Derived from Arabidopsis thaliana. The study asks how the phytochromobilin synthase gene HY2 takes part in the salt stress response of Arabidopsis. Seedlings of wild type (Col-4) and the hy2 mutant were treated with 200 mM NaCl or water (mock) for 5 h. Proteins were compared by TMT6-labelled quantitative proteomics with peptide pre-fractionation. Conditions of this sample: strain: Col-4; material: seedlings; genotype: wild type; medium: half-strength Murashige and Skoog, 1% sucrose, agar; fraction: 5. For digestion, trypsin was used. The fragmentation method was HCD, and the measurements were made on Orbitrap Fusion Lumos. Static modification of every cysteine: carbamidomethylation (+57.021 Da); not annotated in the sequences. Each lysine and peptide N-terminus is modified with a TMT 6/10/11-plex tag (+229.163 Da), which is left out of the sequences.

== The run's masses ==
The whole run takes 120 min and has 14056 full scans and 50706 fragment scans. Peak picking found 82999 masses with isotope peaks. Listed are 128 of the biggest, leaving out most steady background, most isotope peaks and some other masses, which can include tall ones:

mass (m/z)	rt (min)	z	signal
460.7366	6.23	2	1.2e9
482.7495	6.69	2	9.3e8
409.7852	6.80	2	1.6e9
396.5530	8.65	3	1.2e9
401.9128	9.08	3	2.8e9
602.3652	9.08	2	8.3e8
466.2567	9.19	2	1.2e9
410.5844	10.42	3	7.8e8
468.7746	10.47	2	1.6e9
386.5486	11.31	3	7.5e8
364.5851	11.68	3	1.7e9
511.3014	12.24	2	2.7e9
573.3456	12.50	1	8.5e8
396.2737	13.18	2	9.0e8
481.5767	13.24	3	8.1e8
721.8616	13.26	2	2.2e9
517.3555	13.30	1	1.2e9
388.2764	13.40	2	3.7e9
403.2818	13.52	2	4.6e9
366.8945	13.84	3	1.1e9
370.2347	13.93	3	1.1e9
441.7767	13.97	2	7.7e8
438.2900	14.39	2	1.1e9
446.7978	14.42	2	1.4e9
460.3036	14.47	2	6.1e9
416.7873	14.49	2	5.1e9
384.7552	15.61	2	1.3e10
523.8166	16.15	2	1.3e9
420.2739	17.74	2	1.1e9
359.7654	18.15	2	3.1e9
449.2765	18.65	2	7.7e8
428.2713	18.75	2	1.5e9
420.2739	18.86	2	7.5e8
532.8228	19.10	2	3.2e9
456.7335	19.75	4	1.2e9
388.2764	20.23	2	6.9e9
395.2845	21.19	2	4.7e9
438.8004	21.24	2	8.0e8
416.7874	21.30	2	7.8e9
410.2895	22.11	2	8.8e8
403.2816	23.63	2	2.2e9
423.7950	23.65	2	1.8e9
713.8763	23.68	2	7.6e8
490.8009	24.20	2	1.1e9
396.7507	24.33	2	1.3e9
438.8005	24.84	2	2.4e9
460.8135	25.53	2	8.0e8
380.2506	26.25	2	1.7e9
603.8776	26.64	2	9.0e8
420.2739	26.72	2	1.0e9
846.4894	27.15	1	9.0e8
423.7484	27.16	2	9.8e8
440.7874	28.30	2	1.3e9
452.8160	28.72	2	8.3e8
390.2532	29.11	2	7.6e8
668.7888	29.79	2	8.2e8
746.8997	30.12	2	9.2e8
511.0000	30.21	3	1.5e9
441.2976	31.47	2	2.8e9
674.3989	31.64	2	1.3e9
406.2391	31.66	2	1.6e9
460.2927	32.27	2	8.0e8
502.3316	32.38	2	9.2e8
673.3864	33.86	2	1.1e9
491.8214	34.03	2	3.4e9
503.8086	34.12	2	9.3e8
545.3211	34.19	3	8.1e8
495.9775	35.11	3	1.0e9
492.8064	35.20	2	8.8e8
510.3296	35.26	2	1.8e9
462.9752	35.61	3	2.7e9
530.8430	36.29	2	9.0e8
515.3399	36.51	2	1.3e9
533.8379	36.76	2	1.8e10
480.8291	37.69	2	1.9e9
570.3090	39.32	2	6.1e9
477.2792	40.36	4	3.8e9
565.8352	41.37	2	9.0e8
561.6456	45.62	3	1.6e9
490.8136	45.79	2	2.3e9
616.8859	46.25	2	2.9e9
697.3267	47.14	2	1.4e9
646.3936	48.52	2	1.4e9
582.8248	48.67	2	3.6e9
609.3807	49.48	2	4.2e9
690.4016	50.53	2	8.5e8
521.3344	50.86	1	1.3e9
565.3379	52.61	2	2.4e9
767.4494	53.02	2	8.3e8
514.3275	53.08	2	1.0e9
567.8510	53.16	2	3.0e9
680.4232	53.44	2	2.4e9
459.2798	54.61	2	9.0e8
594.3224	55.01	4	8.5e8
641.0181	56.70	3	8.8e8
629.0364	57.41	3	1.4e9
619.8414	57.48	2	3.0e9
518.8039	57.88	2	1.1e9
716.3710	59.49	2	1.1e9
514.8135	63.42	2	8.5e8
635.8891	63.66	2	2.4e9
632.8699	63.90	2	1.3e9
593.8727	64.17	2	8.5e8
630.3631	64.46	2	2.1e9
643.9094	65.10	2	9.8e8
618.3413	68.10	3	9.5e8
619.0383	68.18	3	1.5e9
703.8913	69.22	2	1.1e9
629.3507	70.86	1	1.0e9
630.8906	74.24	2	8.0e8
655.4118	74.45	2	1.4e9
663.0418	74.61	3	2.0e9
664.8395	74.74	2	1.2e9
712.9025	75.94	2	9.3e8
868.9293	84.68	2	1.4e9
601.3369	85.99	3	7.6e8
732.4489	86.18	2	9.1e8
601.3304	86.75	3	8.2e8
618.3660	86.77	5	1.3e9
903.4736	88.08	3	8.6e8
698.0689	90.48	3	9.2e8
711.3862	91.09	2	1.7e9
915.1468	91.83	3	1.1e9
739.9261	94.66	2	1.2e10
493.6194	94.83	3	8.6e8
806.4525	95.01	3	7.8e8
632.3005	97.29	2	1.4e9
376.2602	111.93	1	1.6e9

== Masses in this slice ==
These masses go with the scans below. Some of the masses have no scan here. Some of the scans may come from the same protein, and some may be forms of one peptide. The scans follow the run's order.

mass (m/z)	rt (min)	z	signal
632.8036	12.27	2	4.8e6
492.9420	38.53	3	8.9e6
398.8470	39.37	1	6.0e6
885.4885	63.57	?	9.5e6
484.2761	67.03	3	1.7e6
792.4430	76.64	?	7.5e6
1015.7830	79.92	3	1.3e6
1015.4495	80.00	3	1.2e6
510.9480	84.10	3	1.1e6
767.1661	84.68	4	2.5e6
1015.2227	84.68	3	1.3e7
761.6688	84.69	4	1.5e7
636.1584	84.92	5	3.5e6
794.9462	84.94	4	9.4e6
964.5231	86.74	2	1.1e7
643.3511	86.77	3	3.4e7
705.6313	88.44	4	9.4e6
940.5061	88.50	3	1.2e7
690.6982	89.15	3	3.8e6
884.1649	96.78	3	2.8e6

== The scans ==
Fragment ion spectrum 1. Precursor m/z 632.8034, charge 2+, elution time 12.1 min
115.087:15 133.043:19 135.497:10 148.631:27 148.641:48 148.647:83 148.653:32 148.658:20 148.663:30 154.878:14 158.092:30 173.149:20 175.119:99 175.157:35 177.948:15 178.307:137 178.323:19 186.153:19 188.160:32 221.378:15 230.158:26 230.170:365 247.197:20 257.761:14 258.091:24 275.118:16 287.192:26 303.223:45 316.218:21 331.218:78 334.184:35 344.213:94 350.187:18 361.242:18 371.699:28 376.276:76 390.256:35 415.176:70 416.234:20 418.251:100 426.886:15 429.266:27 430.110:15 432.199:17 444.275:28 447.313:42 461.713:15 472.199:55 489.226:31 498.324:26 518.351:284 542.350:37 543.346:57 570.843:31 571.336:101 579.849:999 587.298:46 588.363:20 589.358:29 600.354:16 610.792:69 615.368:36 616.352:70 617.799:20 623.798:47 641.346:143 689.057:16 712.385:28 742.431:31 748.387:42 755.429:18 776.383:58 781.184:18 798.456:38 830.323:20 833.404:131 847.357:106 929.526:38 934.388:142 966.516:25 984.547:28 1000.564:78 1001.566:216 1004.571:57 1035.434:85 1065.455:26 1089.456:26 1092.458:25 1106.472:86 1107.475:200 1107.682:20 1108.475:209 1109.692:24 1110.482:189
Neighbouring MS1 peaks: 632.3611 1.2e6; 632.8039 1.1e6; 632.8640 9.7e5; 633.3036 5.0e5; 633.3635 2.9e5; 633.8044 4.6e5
Fragment annotation: y1 at 175.119, y3 at 432.199, y4 at 489.226, y7 at 847.357, y8 at 934.388, b1 at 331.218, b2 at 418.251, b4 at 616.352, b5 at 776.383, b6 at 833.404, y1-NH3 at 158.092, y3-NH3 at 415.176, y4-NH3 at 472.199, y7-NH3 at 830.323, a1 at 303.223, a2 at 390.256, a5 at 748.387, precursor-H2O++ at 623.798, immonium C(cam) at 133.043, whole tag at 230.170
Call: TSPTCGPCR - 0.99
Protein: NADPH-dependent thioredoxin reductase 3 (NTRC, O22229)

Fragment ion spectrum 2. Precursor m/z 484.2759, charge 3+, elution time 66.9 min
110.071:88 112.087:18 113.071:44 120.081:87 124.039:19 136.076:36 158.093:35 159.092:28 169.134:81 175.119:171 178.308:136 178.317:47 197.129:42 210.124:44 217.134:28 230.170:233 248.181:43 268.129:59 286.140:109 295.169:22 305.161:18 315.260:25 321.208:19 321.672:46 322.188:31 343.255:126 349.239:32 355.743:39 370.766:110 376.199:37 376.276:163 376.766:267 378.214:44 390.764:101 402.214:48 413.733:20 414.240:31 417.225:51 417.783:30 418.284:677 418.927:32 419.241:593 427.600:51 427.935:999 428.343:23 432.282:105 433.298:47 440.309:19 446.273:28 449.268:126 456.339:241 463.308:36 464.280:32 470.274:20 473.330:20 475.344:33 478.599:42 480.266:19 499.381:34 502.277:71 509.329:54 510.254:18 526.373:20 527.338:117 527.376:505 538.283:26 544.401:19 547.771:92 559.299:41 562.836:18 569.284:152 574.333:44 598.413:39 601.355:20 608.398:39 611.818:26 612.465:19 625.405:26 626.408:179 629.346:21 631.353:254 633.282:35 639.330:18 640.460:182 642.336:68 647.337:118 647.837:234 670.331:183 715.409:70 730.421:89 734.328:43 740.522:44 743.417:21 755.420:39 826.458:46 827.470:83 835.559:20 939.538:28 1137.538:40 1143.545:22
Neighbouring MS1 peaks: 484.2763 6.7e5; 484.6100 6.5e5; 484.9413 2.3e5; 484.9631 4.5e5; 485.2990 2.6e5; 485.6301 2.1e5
Fragment annotation: no ion series assigned
Call: no peptide assigned

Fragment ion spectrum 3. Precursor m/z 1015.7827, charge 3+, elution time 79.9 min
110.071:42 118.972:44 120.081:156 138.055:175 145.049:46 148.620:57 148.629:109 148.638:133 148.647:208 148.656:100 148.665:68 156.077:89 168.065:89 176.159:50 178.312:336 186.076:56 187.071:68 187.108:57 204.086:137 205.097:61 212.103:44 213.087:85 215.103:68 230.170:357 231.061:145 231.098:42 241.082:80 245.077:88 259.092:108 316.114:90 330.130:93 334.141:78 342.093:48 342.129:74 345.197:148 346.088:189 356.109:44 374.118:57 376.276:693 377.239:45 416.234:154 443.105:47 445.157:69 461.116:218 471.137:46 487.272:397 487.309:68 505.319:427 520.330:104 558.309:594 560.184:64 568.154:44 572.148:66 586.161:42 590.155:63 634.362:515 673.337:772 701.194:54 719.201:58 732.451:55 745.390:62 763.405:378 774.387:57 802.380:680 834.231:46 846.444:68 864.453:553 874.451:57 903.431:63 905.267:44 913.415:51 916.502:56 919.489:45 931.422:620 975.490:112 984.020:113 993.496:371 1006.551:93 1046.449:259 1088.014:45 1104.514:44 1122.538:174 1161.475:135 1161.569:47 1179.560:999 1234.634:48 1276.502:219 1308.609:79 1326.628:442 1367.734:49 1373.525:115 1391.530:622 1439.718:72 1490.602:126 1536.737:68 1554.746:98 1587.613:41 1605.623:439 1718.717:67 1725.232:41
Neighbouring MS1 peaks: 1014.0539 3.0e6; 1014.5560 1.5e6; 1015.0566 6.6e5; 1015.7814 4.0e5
Fragment annotation: y1 at 376.276, y2 at 505.319, y3 at 634.362, y4 at 763.405, y5 at 864.453, y6 at 993.496, y7 at 1122.538, y8 at 1179.560, y9 at 1326.628, y10 at 1439.718, y11 at 1554.746, b1 at 345.197, b2 at 416.234, b3 at 487.272, b4 at 558.309, b5 at 673.337, b6 at 802.380, b7 at 931.422, b8 at 1046.449, b9 at 1161.475, b10 at 1276.502, b11 at 1391.530, b12 at 1490.602, b13 at 1605.623, b14 at 1718.717, y2-H2O at 487.309, y4-H2O at 745.390, y5-H2O at 846.444, y6-H2O at 975.490, y9-H2O at 1308.609, y11-H2O at 1536.737, b7-H2O at 913.415, b11-H2O at 1373.525, b13-H2O at 1587.613, a6 at 774.387, a7 at 903.431, int. AD at 187.071, int. DV-CO at 187.108, int. FG at 205.097, int. ET-H2O at 213.087, int. DV at 215.103, int. DD at 231.061, int. ET at 231.098, int. EE-H2O at 241.082, int. DE at 245.077, int. EE at 259.092, int. ADE at 316.114, int. DDV at 330.130, int. FGE at 334.141, int. DDD at 346.088, int. DEE-H2O at 356.109, int. DEE at 374.118, int. ADEE at 445.157, int. DDDD at 461.116, immonium F at 120.081, whole tag at 230.170
Call: DAAADEEDDDDVDLFGEETEEEK picked at isotope +1 - 0.99
Protein: Elongation factor 1-delta 1 (At1g30230, P48006)

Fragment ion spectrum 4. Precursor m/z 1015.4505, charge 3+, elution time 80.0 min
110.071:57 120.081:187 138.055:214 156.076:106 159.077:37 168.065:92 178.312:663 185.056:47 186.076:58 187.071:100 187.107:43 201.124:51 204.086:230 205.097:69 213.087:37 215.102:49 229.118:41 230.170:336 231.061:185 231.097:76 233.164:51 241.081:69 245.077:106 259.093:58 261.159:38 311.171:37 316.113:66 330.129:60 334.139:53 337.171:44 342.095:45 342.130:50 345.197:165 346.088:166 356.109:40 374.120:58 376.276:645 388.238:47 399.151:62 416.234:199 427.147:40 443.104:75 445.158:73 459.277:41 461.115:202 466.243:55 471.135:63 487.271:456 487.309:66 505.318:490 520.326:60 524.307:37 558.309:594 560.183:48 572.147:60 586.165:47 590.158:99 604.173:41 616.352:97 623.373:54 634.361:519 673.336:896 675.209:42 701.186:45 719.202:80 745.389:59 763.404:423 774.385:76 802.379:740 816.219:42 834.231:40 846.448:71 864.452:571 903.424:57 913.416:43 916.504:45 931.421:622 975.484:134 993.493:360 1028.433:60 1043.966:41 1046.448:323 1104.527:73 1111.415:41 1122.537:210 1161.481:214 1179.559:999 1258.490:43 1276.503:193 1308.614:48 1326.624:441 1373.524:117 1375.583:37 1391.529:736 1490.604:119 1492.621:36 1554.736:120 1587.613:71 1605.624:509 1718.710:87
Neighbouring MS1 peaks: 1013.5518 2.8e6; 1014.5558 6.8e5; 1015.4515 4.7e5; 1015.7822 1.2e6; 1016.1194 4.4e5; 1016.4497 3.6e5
Fragment annotation: y1 at 376.276, y2 at 505.318, y3 at 634.361, y4 at 763.404, y5 at 864.452, y6 at 993.493, y7 at 1122.537, y8 at 1179.559, y9 at 1326.624, y11 at 1554.736, b1 at 345.197, b2 at 416.234, b3 at 487.271, b4 at 558.309, b5 at 673.336, b6 at 802.379, b7 at 931.421, b8 at 1046.448, b9 at 1161.481, b10 at 1276.503, b11 at 1391.529, b12 at 1490.604, b13 at 1605.624, b14 at 1718.710, y2-H2O at 487.309, y3-H2O at 616.352, y4-H2O at 745.389, y5-H2O at 846.448, y6-H2O at 975.484, y7-H2O at 1104.527, y9-H2O at 1308.614, b7-H2O at 913.416, b8-H2O at 1028.433, b10-H2O at 1258.490, b11-H2O at 1373.524, b13-H2O at 1587.613, a2 at 388.238, a3 at 459.277, a6 at 774.385, a7 at 903.424, int. AD-CO at 159.077, int. AD at 187.071, int. DV-CO at 187.107, int. DL-CO at 201.124, int. FG at 205.097, int. ET-H2O at 213.087, int. DV at 215.102, int. DL at 229.118, int. DD at 231.061, int. ET at 231.097, int. LF-CO at 233.164, int. EE-H2O at 241.081, int. DE at 245.077, int. EE at 259.093, int. LF at 261.159, int. ADE at 316.113, int. DDV at 330.129, int. FGE at 334.139, int. DDD at 346.088, int. DEE-H2O at 356.109, int. DEE at 374.120, int. ADEE at 445.158, int. DDDD at 461.115, immonium F at 120.081, whole tag at 230.170
Call: DAAADEEDDDDVDLFGEETEEEK - 0.99
Protein: Elongation factor 1-delta 1 (At1g30230, P48006)

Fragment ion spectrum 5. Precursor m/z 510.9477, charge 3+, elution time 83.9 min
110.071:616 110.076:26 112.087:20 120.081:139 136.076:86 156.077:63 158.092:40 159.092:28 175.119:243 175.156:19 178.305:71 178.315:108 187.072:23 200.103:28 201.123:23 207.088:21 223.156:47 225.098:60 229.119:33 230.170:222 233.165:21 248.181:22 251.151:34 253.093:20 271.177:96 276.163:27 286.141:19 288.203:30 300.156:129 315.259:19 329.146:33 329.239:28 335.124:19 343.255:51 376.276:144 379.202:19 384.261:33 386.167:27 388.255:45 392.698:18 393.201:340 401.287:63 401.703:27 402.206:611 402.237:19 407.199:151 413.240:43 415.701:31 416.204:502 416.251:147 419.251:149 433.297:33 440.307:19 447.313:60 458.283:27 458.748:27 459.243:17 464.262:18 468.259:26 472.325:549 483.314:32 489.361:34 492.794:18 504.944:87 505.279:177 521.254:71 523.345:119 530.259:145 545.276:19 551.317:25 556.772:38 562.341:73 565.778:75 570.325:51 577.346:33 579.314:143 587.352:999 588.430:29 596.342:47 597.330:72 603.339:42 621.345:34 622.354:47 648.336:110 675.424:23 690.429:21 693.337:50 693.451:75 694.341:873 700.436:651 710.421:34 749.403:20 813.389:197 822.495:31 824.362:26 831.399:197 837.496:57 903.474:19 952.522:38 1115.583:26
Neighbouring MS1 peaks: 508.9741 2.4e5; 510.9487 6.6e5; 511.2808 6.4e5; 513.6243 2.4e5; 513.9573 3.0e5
Fragment annotation: y1 at 175.119, y2 at 288.203, y3 at 401.287, y4 at 472.325, y5 at 587.352, y6 at 700.436, y7 at 837.496, y7++ at 419.251, y8 at 952.522, y9 at 1115.583, b1 at 416.251, b2 at 579.314, b3 at 694.341, b4 at 831.399, b4++ at 416.204, b6++ at 530.259, b7++ at 565.778, y1-NH3 at 158.092, y2-NH3 at 271.177, y3-NH3 at 384.261, y5-NH3 at 570.325, b4-H2O at 813.389, b4-H2O++ at 407.199, b6-H2O++ at 521.254, b7-H2O++ at 556.772, a1 at 388.255, a2 at 551.317, precursor-H2O+++ at 504.944, int. DA at 187.072, int. ID-CO at 201.123, int. HI-CO at 223.156, int. N(+0.98)H-CO at 225.098, int. ID at 229.119, int. HI at 251.151, int. N(+0.98)H at 253.093, int. IDA at 300.156, int. IDAL at 413.240, immonium H at 110.071, immonium R-NH3 at 112.087, immonium Y at 136.076, immonium W at 159.092, whole tag at 230.170
Call: WYN(+0.98)HIDALLR - 0.99
Protein: Elongation factor 1-delta 1 (At1g30230, P48006)

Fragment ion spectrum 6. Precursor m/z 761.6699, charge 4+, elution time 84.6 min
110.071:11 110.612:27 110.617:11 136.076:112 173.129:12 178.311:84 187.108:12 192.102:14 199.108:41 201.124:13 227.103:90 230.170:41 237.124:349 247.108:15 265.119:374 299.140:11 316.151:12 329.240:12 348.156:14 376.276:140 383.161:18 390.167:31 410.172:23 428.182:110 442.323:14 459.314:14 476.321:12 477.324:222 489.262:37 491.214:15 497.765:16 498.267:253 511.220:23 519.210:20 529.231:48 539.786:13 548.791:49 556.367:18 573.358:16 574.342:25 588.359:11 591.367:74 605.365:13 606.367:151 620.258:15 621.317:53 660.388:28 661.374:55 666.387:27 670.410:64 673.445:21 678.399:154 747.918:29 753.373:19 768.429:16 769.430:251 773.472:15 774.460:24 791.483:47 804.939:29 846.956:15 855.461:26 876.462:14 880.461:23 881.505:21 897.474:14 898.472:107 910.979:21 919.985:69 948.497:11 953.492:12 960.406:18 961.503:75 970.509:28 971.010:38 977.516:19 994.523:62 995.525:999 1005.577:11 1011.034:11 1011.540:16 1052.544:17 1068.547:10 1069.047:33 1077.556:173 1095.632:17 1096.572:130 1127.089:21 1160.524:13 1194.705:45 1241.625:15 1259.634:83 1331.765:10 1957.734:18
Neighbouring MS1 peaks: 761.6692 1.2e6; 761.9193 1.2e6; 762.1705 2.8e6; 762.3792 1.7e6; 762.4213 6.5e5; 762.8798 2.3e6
Fragment annotation: y1 at 376.276, y2 at 477.324, y3 at 591.367, y4 at 678.399, y5 at 791.483, y7 at 1005.577, b1 at 329.240, b2 at 442.323, b3 at 556.367, b4 at 670.410, b6 at 881.505, b8 at 1095.632, b9 at 1194.705, b10 at 1331.765, b10++ at 666.387, b11++ at 747.918, b12++ at 804.939, b13++ at 855.461, b14++ at 919.985, b15++ at 970.509, b17++ at 1077.556, b18++ at 1127.089, y2-H2O at 459.314, y3-H2O at 573.358, y3-NH3 at 574.342, y4-H2O at 660.388, y4-NH3 at 661.374, y5-H2O at 773.472, y5-NH3 at 774.460, b13-NH3++ at 846.956, b14-H2O++ at 910.979, b15-H2O++ at 961.503, b16-H2O++ at 1011.034, b17-H2O++ at 1068.547, b17-NH3++ at 1069.047, int. TVD at 316.151, immonium H at 110.071, immonium Y at 136.076, whole tag at 230.170, b15++ 13C at 971.010, b16-H2O++ 13C at 1011.540
Call: VINNPNITVHYNTETVDVLSNTK - 0.99
Protein: NADPH-dependent thioredoxin reductase 3 (NTRC, O22229)

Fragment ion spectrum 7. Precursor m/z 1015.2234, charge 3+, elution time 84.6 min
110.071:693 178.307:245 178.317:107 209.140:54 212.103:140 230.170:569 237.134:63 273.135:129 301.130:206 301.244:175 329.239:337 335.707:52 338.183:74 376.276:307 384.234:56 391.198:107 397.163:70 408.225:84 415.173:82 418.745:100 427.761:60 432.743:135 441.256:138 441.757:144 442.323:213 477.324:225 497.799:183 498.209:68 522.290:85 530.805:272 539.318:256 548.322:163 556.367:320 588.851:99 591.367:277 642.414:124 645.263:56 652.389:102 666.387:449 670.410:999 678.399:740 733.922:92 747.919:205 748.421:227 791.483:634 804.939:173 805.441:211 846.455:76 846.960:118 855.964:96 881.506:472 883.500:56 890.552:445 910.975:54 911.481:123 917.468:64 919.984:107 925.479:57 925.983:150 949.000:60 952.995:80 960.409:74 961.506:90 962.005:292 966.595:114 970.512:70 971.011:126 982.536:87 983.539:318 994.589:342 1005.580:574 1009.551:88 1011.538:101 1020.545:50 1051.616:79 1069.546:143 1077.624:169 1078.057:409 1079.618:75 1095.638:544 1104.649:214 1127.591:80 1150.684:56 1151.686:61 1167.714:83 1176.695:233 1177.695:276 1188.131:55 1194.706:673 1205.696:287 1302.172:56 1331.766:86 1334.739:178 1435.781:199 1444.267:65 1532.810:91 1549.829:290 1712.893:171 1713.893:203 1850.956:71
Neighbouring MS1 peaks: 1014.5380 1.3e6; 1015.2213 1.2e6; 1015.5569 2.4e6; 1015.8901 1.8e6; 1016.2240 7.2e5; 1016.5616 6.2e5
The same neutral mass as scan 6, in a different charge state and at about the same time. The peaks in common include scan 6's b14++, b15++, y1, y2, y3, y4, y5 and y7.
Fragment annotation: y1 at 376.276, y2 at 477.324, y3 at 591.367, y4 at 678.399, y5 at 791.483, y6 at 890.552, y7 at 1005.580, y8 at 1104.649, y9 at 1205.696, y10 at 1334.739, y11 at 1435.781, y12 at 1549.829, y13 at 1712.893, y14++ at 925.479, b1 at 329.239, b2 at 442.323, b3 at 556.367, b4 at 670.410, b6 at 881.506, b7 at 994.589, b8 at 1095.638, b9 at 1194.706, b10 at 1331.766, b10++ at 666.387, b11++ at 747.919, b12++ at 804.939, b14++ at 919.984, b15++ at 970.512, y12-NH3 at 1532.810, b8-H2O at 1077.624, b9-H2O at 1176.695, b13-H2O++ at 846.455, b14-H2O++ at 910.975, b15-H2O++ at 961.506, b15-NH3++ at 962.005, b16-NH3++ at 1011.538, a1 at 301.244, a4 at 642.414, a7 at 966.595, precursor-NH3+++ at 1009.551, int. VH-CO at 209.140, int. NP at 212.103, int. VH at 237.134, int. HY-CO at 273.135, int. HY at 301.130, int. TVH at 338.183, int. HYN at 415.173, immonium H at 110.071, whole tag at 230.170, b11++ 13C at 748.421, b12++ 13C at 805.441, b13-H2O++ 13C at 846.960, b15++ 13C at 971.011, b9-H2O 13C at 1177.695, y13 13C at 1713.893
Call: VINNPNITVHYNTETVDVLSNTK - 0.99
Protein: NADPH-dependent thioredoxin reductase 3 (NTRC, O22229)

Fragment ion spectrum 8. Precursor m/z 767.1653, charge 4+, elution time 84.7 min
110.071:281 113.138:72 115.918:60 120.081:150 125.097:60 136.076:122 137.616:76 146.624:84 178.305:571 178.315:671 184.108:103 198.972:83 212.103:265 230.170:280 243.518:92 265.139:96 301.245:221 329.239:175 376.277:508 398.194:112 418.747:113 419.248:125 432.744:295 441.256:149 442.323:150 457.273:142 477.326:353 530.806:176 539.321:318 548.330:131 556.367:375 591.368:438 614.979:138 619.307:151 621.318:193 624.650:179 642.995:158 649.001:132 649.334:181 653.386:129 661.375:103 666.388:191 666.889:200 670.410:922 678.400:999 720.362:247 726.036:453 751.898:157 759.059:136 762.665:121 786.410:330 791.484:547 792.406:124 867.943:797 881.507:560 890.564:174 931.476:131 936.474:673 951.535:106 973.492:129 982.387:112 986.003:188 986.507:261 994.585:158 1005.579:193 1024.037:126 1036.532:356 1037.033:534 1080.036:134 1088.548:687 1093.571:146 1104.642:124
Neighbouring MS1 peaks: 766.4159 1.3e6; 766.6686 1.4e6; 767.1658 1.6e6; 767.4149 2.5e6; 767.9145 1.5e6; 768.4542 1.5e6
Relative to scan 6, this peptide measures about 21.98 Da heavier. Recurring here: scan 6's b6, b10++, y1, y2, y3, y4, y5 and y7. Shifted by that mass, divided by the ion's charge: scan 6's b17++ to 1088.548.
Fragment annotation: y1 at 376.277, y2 at 477.326, y3 at 591.368, y4 at 678.400, y5 at 791.484, y7 at 1005.579, y8 at 1104.642, y12++ at 786.410, y13++ at 867.943, y14++ at 936.474, y14+++ at 624.650, y15++ at 986.003, y16++ at 1036.532, b1 at 329.239, b2 at 442.323, b3 at 556.367, b4 at 670.410, b6 at 881.507, b7 at 994.585, b10++ at 666.388, b17++ at 1088.548, y4-NH3 at 661.375, b4-NH3 at 653.386, b17-NH3++ at 1080.036, a1 at 301.245, precursor-H2O++++ at 762.665, int. NP-CO at 184.108, int. NP at 212.103, immonium H at 110.071, immonium Y at 136.076, whole tag at 230.170, b10++ 13C at 666.889, y15++ 13C at 986.507, y16++ 13C at 1037.033
Call: VINNPNITVHYNTETVDVLSNTK + a sodium ion in place of a proton (+21.982 Da) (site open) - 0.90
Protein: NADPH-dependent thioredoxin reductase 3 (NTRC, O22229)

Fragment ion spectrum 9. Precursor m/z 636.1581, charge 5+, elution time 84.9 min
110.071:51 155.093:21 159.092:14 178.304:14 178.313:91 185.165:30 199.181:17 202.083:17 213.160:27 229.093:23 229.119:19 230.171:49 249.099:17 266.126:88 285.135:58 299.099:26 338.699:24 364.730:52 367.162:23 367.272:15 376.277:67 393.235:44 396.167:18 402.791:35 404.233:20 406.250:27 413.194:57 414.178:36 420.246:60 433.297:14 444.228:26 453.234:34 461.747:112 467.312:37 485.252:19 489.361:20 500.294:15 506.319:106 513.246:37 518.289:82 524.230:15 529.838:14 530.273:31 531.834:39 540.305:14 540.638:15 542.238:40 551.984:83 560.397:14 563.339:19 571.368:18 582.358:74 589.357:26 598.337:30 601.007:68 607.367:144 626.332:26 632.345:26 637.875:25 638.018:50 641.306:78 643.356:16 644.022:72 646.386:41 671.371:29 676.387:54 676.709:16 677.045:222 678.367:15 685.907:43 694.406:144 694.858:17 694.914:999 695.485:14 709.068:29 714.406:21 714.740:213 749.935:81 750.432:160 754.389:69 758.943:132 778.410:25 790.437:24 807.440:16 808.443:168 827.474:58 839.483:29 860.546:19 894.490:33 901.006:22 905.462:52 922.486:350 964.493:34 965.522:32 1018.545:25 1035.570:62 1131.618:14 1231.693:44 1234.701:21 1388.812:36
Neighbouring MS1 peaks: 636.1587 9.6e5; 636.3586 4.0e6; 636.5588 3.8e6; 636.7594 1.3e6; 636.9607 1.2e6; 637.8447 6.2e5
Fragment annotation: y1 at 376.277, y2++ at 367.272, y3++ at 402.791, y4++ at 467.312, y5++ at 531.834, y6++ at 582.358, y7++ at 646.386, y8 at 1388.812, y8++ at 694.914, y9++ at 758.943, y10++ at 827.474, y10+++ at 551.984, y11++ at 901.006, y11+++ at 601.007, y12++ at 965.522, y12+++ at 644.022, y13+++ at 677.045, y14+++ at 714.740, b1 at 393.235, b2 at 506.319, b3 at 607.367, b4 at 694.406, b5 at 808.443, b6 at 922.486, b7 at 1035.570, y7-NH3++ at 637.875, y8-H2O++ at 685.907, y9-H2O++ at 749.935, y9-NH3++ at 750.432, b3-H2O at 589.357, b4-H2O at 676.387, b6-NH3 at 905.462, b7-NH3 at 1018.545, a6 at 894.490, int. LV-CO at 185.165, int. SN at 202.083, int. LV at 213.160, int. NN at 229.093, int. VE at 229.119, int. HQ at 266.126, int. FH at 285.135, int. EFH-H2O at 396.167, int. FHQ at 413.194, int. EFH at 414.178, int. VEFH at 513.246, int. EFHQ at 542.238, immonium H at 110.071, whole tag at 230.171
Call: YLTSNNLLVEFHQPQTEEAKK - 0.99
Protein: NADPH-dependent thioredoxin reductase 3 (NTRC, O22229)

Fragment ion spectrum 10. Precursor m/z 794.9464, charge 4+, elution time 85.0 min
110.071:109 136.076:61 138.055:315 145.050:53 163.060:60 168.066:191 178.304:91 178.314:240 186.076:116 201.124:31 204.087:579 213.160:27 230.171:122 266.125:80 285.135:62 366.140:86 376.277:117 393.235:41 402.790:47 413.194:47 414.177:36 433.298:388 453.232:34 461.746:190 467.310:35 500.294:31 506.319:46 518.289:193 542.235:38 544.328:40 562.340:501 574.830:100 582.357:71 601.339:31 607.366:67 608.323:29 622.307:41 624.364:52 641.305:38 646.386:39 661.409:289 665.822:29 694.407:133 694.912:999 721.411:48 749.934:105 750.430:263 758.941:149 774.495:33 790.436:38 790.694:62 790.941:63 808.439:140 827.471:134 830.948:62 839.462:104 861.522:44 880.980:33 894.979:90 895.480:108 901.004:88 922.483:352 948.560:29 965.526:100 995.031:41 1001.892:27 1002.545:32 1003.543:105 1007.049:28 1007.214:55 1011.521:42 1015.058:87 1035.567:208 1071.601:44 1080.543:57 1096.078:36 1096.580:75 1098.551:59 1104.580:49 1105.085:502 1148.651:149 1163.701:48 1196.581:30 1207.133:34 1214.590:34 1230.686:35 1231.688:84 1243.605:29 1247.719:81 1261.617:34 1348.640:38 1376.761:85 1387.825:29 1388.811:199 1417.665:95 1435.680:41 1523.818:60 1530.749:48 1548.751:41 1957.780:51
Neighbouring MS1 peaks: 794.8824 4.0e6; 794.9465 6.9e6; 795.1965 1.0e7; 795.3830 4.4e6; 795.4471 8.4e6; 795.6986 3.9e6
The same neutral mass as scan 9, at another charge and at about the same time. Shared peaks include that scan's y6++, y7++, y8, y8++, y9++, y10++, y11++ and y12++.
Fragment annotation: y1 at 376.277, y3++ at 402.790, y4++ at 467.310, y6 at 1163.701, y6++ at 582.357, y7++ at 646.386, y8 at 1388.811, y8++ at 694.912, y9++ at 758.941, y10++ at 827.471, y11++ at 901.004, y12++ at 965.526, y13++ at 1015.058, y14++ at 1071.601, b1 at 393.235, b2 at 506.319, b3 at 607.366, b5 at 808.439, b6 at 922.483, b7 at 1035.567, b8 at 1148.651, b9 at 1247.719, b10 at 1376.761, b11 at 1523.818, b12++ at 830.948, b13++ at 894.979, y9-H2O++ at 749.934, y9-NH3++ at 750.430, b9-NH3 at 1230.686, precursor-NH3++++ at 790.694, int. LV at 213.160, int. HQ at 266.125, int. FH at 285.135, int. FHQ at 413.194, int. EFH at 414.177, int. EFHQ at 542.235, immonium H at 110.071, immonium Y at 136.076, whole tag at 230.171, precursor-NH3++++ 13C at 790.941, b13++ 13C at 895.480
Call: YLTSNNLLVEFHQPQTEEAKK - 0.99
Protein: NADPH-dependent thioredoxin reductase 3 (NTRC, O22229)

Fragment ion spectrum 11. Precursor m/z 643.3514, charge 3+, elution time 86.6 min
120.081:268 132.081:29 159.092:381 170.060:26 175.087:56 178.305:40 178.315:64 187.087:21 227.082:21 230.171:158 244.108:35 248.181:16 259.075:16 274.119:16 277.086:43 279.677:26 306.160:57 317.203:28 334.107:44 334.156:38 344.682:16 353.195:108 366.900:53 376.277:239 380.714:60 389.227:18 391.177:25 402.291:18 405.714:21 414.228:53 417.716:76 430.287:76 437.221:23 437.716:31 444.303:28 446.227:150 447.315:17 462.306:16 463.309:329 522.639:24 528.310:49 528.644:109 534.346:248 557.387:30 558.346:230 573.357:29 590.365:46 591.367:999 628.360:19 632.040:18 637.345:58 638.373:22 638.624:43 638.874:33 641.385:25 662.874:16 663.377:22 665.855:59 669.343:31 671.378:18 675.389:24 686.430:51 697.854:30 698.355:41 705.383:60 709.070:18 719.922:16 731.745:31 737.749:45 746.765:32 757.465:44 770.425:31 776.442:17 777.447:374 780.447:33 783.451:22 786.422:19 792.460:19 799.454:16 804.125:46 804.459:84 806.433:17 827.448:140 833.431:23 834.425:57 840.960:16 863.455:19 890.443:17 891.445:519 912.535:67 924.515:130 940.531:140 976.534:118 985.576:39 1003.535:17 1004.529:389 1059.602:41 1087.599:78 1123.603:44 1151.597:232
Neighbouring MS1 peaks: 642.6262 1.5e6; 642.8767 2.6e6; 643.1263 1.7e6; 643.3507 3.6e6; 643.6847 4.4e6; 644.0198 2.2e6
Fragment annotation: y1 at 376.277, y2 at 463.309, y3 at 534.346, y4 at 591.367, y5 at 777.447, y5++ at 389.227, y6 at 924.515, y12++ at 806.433, b1 at 317.203, b2 at 430.287, b3 at 558.346, b4 at 705.383, b5 at 834.425, b6 at 891.445, b7 at 1004.529, b8 at 1151.597, y4-H2O at 573.357, y5-NH3++ at 380.714, b4-CH4SO at 641.385, b5-CH4SO at 770.425, b6-CH4SO at 827.448, b7-CH4SO at 940.531, b8-CH4SO at 1087.599, a2 at 402.291, a6 at 863.455, a7 at 976.534, a8 at 1123.603, precursor-H2O+++ at 637.345, int. WG at 244.108, int. M(+15.99)E-H2O at 259.075, int. M(+15.99)E at 277.086, int. FW-CO at 306.160, int. M(+15.99)EG at 334.107, int. FW at 334.156, int. FWG at 391.177, immonium F at 120.081, immonium W at 159.092, whole tag at 230.171
Call: SIQM(+15.99)EGLFWGASK - 0.99
Protein: Elongation factor 1-delta 1 (At1g30230, P48006) (or a close relative)

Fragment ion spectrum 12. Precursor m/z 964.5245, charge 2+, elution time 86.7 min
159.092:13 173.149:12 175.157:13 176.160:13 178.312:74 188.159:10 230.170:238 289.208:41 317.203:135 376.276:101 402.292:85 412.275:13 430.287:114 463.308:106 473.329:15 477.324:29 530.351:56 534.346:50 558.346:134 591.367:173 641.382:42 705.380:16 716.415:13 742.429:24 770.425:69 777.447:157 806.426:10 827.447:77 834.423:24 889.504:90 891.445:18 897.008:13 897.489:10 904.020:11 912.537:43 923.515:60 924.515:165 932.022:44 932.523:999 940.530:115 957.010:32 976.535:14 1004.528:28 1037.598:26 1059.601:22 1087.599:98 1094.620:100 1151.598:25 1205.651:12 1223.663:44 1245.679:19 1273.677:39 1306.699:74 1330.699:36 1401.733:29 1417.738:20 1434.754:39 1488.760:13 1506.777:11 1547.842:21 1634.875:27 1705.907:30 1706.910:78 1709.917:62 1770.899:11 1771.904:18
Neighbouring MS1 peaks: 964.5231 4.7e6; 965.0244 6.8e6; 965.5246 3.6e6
The same neutral mass as scan 11, in a different charge state and at about the same time. The peaks in common include that scan's b8, y1, y2, y3, y4, y5, y6 and y12++.
Fragment annotation: y1 at 376.276, y2 at 463.308, y3 at 534.346, y4 at 591.367, y5 at 777.447, y6 at 924.515, y7 at 1037.598, y8 at 1094.620, y9 at 1223.663, y12++ at 806.426, b1 at 317.203, b2 at 430.287, b3 at 558.346, b4 at 705.380, b5 at 834.423, b6 at 891.445, b7 at 1004.528, b8 at 1151.598, y9-H2O at 1205.651, y10-CH4SO at 1306.699, y11-CH4SO at 1434.754, y12-CH4SO at 1547.842, b2-H2O at 412.275, b4-CH4SO at 641.382, b5-CH4SO at 770.425, b6-CH4SO at 827.447, b7-CH4SO at 940.530, b8-CH4SO at 1087.599, b9-CH4SO at 1273.677, b10-CH4SO at 1330.699, b11-CH4SO at 1401.733, a1 at 289.208, a2 at 402.292, a3 at 530.351, a7 at 976.535, precursor-CH4SO++ at 932.523, immonium W at 159.092, whole tag at 230.170
Call: SIQM(+15.99)EGLFWGASK - 0.99
Protein: Elongation factor 1-delta 1 (At1g30230, P48006) (or a close relative)

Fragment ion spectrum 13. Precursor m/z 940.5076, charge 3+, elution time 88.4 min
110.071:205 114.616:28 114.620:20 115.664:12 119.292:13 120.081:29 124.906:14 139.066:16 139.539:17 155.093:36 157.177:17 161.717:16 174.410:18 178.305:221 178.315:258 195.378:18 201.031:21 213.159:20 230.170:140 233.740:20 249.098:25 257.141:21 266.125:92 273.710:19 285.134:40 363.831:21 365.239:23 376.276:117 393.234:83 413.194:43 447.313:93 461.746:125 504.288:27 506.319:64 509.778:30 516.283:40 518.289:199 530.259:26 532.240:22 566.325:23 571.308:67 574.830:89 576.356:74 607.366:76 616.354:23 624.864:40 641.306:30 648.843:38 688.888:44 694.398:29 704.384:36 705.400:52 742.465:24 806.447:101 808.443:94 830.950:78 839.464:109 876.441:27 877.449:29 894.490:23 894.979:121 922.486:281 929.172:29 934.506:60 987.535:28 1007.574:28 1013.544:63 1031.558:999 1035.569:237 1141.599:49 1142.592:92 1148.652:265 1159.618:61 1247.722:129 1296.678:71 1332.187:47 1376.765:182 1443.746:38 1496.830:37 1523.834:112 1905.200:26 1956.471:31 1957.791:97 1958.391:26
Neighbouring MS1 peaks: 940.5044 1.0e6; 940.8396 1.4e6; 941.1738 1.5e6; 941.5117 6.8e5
Compared with scan 9, this peptide measures about 357.25 Da lighter. Recurring here: that scan's b1, b2, b3, b4, b5, b6, b7 and y1. Shifted by that mass, divided by the ion's charge: that scan's y8 to 1031.558 (y7 here), y8++ to 516.283 (y7++ here), y10++ to 648.843 (y9++ here).
Fragment annotation: y1 at 376.276, y2 at 447.313, y3 at 576.356, y4 at 705.400, y5 at 806.447, y6 at 934.506, y7 at 1031.558, y7++ at 516.283, y8 at 1159.618, y9 at 1296.678, y9++ at 648.843, y10 at 1443.746, b1 at 393.234, b2 at 506.319, b3 at 607.366, b4 at 694.398, b5 at 808.443, b6 at 922.486, b7 at 1035.569, b8 at 1148.652, b9 at 1247.722, b10 at 1376.765, b11 at 1523.834, b12++ at 830.950, b13++ at 894.979, y7-H2O at 1013.544, y8-H2O at 1141.599, y8-NH3 at 1142.592, y8-H2O++ at 571.308, a1 at 365.239, a6 at 894.490, a7 at 1007.574, int. LV at 213.159, int. FH-CO at 257.141, int. HQ at 266.125, int. FH at 285.134, int. FHQ at 413.194, immonium H at 110.071, immonium F at 120.081, whole tag at 230.170
Call: YLTSNNLLVEFHQPQTEEAK - 0.99
Protein: NADPH-dependent thioredoxin reductase 3 (NTRC, O22229)

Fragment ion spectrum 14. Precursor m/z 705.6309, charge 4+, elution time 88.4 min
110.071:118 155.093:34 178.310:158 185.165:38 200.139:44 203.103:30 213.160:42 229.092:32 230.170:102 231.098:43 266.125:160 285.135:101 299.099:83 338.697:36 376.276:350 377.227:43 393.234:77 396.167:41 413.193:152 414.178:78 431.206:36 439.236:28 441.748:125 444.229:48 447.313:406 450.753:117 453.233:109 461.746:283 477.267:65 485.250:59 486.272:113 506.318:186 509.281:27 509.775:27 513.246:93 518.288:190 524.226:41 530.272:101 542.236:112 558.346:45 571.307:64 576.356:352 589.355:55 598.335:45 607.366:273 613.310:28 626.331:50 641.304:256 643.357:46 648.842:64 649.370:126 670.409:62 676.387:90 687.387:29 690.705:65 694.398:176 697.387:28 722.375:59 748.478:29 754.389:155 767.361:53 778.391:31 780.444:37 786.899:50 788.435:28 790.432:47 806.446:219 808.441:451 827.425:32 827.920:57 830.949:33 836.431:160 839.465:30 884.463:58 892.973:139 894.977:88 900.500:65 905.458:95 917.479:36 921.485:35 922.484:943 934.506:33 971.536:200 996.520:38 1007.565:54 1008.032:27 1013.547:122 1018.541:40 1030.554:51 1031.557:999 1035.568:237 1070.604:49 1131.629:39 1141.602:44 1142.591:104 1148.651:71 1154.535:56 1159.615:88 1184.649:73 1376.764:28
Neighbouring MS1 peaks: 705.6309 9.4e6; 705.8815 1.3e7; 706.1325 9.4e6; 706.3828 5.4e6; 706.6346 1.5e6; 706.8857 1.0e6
The same neutral mass as scan 13, in a different charge state and at about the same time. The peaks in common include that scan's y1, y2, y3, y5, y6, y7, y8 and y9++.
Fragment annotation: y1 at 376.276, y2 at 447.313, y3 at 576.356, y5 at 806.446, y6 at 934.506, y7 at 1031.557, y8 at 1159.615, y9++ at 648.842, y10++ at 722.375, y11++ at 786.899, y12++ at 836.431, y13++ at 892.973, b1 at 393.234, b2 at 506.318, b3 at 607.366, b4 at 694.398, b5 at 808.441, b6 at 922.484, b7 at 1035.568, b8 at 1148.651, b10 at 1376.764, b12++ at 830.949, b13++ at 894.977, y3-H2O at 558.346, y4-H2O at 687.387, y5-H2O at 788.435, y6-NH3 at 917.479, y7-H2O at 1013.547, y8-H2O at 1141.602, y8-NH3 at 1142.591, y8-H2O++ at 571.307, y11-NH3++ at 778.391, y12-H2O++ at 827.425, y12-NH3++ at 827.920, y13-NH3++ at 884.463, b3-H2O at 589.355, b4-H2O at 676.387, b5-H2O at 790.432, b6-NH3 at 905.458, b7-NH3 at 1018.541, b8-NH3 at 1131.629, a5 at 780.444, int. LV-CO at 185.165, int. TE-CO at 203.103, int. LV at 213.160, int. NN at 229.092, int. TE at 231.098, int. HQ at 266.125, int. FH at 285.135, int. EFH-H2O at 396.167, int. FHQ at 413.193, int. EFH at 414.178, int. VEFH at 513.246, int. EFHQ at 542.236, immonium H at 110.071, whole tag at 230.170
Call: YLTSNNLLVEFHQPQTEEAK - 0.99
Protein: NADPH-dependent thioredoxin reductase 3 (NTRC, O22229)

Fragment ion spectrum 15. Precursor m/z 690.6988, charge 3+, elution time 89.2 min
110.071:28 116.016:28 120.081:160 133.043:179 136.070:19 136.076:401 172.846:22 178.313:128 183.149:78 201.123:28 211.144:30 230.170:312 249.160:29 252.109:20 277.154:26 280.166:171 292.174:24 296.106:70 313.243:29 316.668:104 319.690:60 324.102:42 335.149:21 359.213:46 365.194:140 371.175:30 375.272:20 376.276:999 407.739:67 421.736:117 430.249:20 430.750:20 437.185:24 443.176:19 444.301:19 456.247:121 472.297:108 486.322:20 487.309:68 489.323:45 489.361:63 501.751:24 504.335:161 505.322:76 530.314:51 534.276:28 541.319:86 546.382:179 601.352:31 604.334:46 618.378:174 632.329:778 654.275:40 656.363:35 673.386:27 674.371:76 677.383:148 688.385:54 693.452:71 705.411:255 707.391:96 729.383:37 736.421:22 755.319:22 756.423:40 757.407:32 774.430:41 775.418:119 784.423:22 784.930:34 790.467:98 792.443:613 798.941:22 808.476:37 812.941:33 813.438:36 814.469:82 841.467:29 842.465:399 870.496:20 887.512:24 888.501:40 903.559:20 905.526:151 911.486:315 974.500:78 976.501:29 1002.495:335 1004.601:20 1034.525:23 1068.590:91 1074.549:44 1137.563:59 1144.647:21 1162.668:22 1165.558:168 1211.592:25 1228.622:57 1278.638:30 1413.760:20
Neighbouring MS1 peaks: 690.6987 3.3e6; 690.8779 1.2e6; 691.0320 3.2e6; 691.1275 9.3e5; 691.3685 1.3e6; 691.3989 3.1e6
Fragment annotation: y1 at 376.276, y2 at 504.335, y3 at 618.378, y4 at 705.411, y5 at 792.443, y6 at 905.526, y7 at 1068.590, y8 at 1228.622, b1 at 359.213, b2 at 472.297, b3 at 632.329, b4 at 729.383, b5 at 842.465, b6 at 1002.495, b7 at 1165.558, b8 at 1278.638, y2-H2O at 486.322, y2-NH3 at 487.309, y3-NH3 at 601.352, y4-NH3 at 688.385, y5-H2O at 774.430, y5-NH3 at 775.418, y6-H2O at 887.512, y6-NH3 at 888.501, y8-NH3 at 1211.592, a2 at 444.301, a3 at 604.334, a5 at 814.469, a6 at 974.500, a7 at 1137.563, int. PL-CO at 183.149, int. LS at 201.123, int. PL at 211.144, int. YL-CO at 249.160, int. YL at 277.154, int. CY-CO at 296.106, int. CY at 324.102, int. LCP at 371.175, int. LCY at 437.185, immonium C(cam) at 133.043, immonium Y at 136.076, whole tag at 230.170
Call: ELCPLCYLSSNQK - 0.99
Protein: Sulfhydryl oxidase 2 (QSOX2, Q9ZU40)

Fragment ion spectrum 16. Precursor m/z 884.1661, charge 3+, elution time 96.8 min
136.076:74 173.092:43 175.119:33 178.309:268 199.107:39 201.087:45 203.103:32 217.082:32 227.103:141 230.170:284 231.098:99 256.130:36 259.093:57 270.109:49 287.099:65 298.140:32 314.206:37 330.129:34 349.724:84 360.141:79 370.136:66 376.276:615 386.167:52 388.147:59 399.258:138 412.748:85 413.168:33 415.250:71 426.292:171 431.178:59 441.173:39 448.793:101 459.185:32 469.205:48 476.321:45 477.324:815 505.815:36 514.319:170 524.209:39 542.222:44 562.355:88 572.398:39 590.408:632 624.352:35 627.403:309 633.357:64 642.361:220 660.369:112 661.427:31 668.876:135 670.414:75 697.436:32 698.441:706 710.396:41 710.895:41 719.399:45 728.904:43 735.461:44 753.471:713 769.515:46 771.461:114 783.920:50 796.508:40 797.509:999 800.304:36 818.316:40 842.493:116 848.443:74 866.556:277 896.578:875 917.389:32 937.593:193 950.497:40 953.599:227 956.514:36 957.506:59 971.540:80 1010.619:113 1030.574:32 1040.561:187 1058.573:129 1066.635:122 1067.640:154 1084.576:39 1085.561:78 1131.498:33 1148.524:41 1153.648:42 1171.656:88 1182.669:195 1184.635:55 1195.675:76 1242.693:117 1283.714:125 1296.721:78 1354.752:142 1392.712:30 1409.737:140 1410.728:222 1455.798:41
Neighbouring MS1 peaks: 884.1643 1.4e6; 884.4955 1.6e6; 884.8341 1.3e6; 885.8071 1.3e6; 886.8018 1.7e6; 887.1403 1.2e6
Fragment annotation: y1 at 376.276, y2 at 477.324, y3 at 590.408, y4 at 753.471, y5 at 866.556, y6 at 937.593, y7 at 1066.635, y8 at 1195.675, y9 at 1296.721, b2 at 415.250, b3 at 514.319, b4 at 627.403, b5 at 698.441, b6 at 797.509, b7 at 896.578, b8 at 953.599, b9 at 1010.619, b10 at 1067.640, b11 at 1182.669, b12 at 1283.714, b13 at 1354.752, b14 at 1455.798, y3-H2O at 572.398, y4-H2O at 735.461, a6 at 769.515, int. TA at 173.092, int. EA at 201.087, int. TE-CO at 203.103, int. DT at 217.082, int. TE at 231.098, int. EE at 259.093, int. GGGD at 287.099, int. EEA at 330.129, int. TEE at 360.141, int. ATEE at 431.178, immonium Y at 136.076, whole tag at 230.170
Call: GQVLAVVGGGDTATEEALYLTK - 0.99
Protein: NADPH-dependent thioredoxin reductase 3 (NTRC, O22229)

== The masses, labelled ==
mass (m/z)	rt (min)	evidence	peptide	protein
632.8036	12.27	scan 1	TSPTCGPCR	NTRC
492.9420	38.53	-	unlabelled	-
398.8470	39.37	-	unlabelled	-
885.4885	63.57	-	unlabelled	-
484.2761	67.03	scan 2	unlabelled	-
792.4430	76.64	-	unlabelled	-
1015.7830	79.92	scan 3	DAAADEEDDDDVDLFGEETEEEK picked at isotope +1	At1g30230
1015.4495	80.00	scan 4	DAAADEEDDDDVDLFGEETEEEK	At1g30230
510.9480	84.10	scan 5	WYN(+0.98)HIDALLR	At1g30230
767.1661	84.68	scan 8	VINNPNITVHYNTETVDVLSNTK, carrying a sodium ion in place of a proton (+21.982 Da) at an undetermined site	NTRC
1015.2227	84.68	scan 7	VINNPNITVHYNTETVDVLSNTK	NTRC
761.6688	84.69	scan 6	VINNPNITVHYNTETVDVLSNTK	NTRC
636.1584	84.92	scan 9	YLTSNNLLVEFHQPQTEEAKK	NTRC
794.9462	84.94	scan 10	YLTSNNLLVEFHQPQTEEAKK	NTRC
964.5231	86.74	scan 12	SIQM(+15.99)EGLFWGASK	At1g30230 (or a close relative)
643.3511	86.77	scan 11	SIQM(+15.99)EGLFWGASK	At1g30230 (or a close relative)
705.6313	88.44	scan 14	YLTSNNLLVEFHQPQTEEAK	NTRC
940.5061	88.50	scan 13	YLTSNNLLVEFHQPQTEEAK	NTRC
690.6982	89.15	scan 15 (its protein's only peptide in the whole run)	ELCPLCYLSSNQK	QSOX2 (rests on one peptide)
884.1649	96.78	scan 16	GQVLAVVGGGDTATEEALYLTK	NTRC

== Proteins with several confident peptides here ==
- Scans 1, 6, 7, 8, 9, 10, 13, 14 and 16: 5 peptides of NADPH-dependent thioredoxin reductase 3 (NTRC, O22229). These scans cover residues 229-250, 274-296, 390-410 and 450-458 of its 529 residues.
- Scans 3, 4, 5, 11 and 12: 3 peptides of Elongation factor 1-delta 1 (At1g30230, P48006). These scans cover residues 56-65, 99-121 and 167-179 of its 231 residues. 1 of the peptides could also come from a close relative.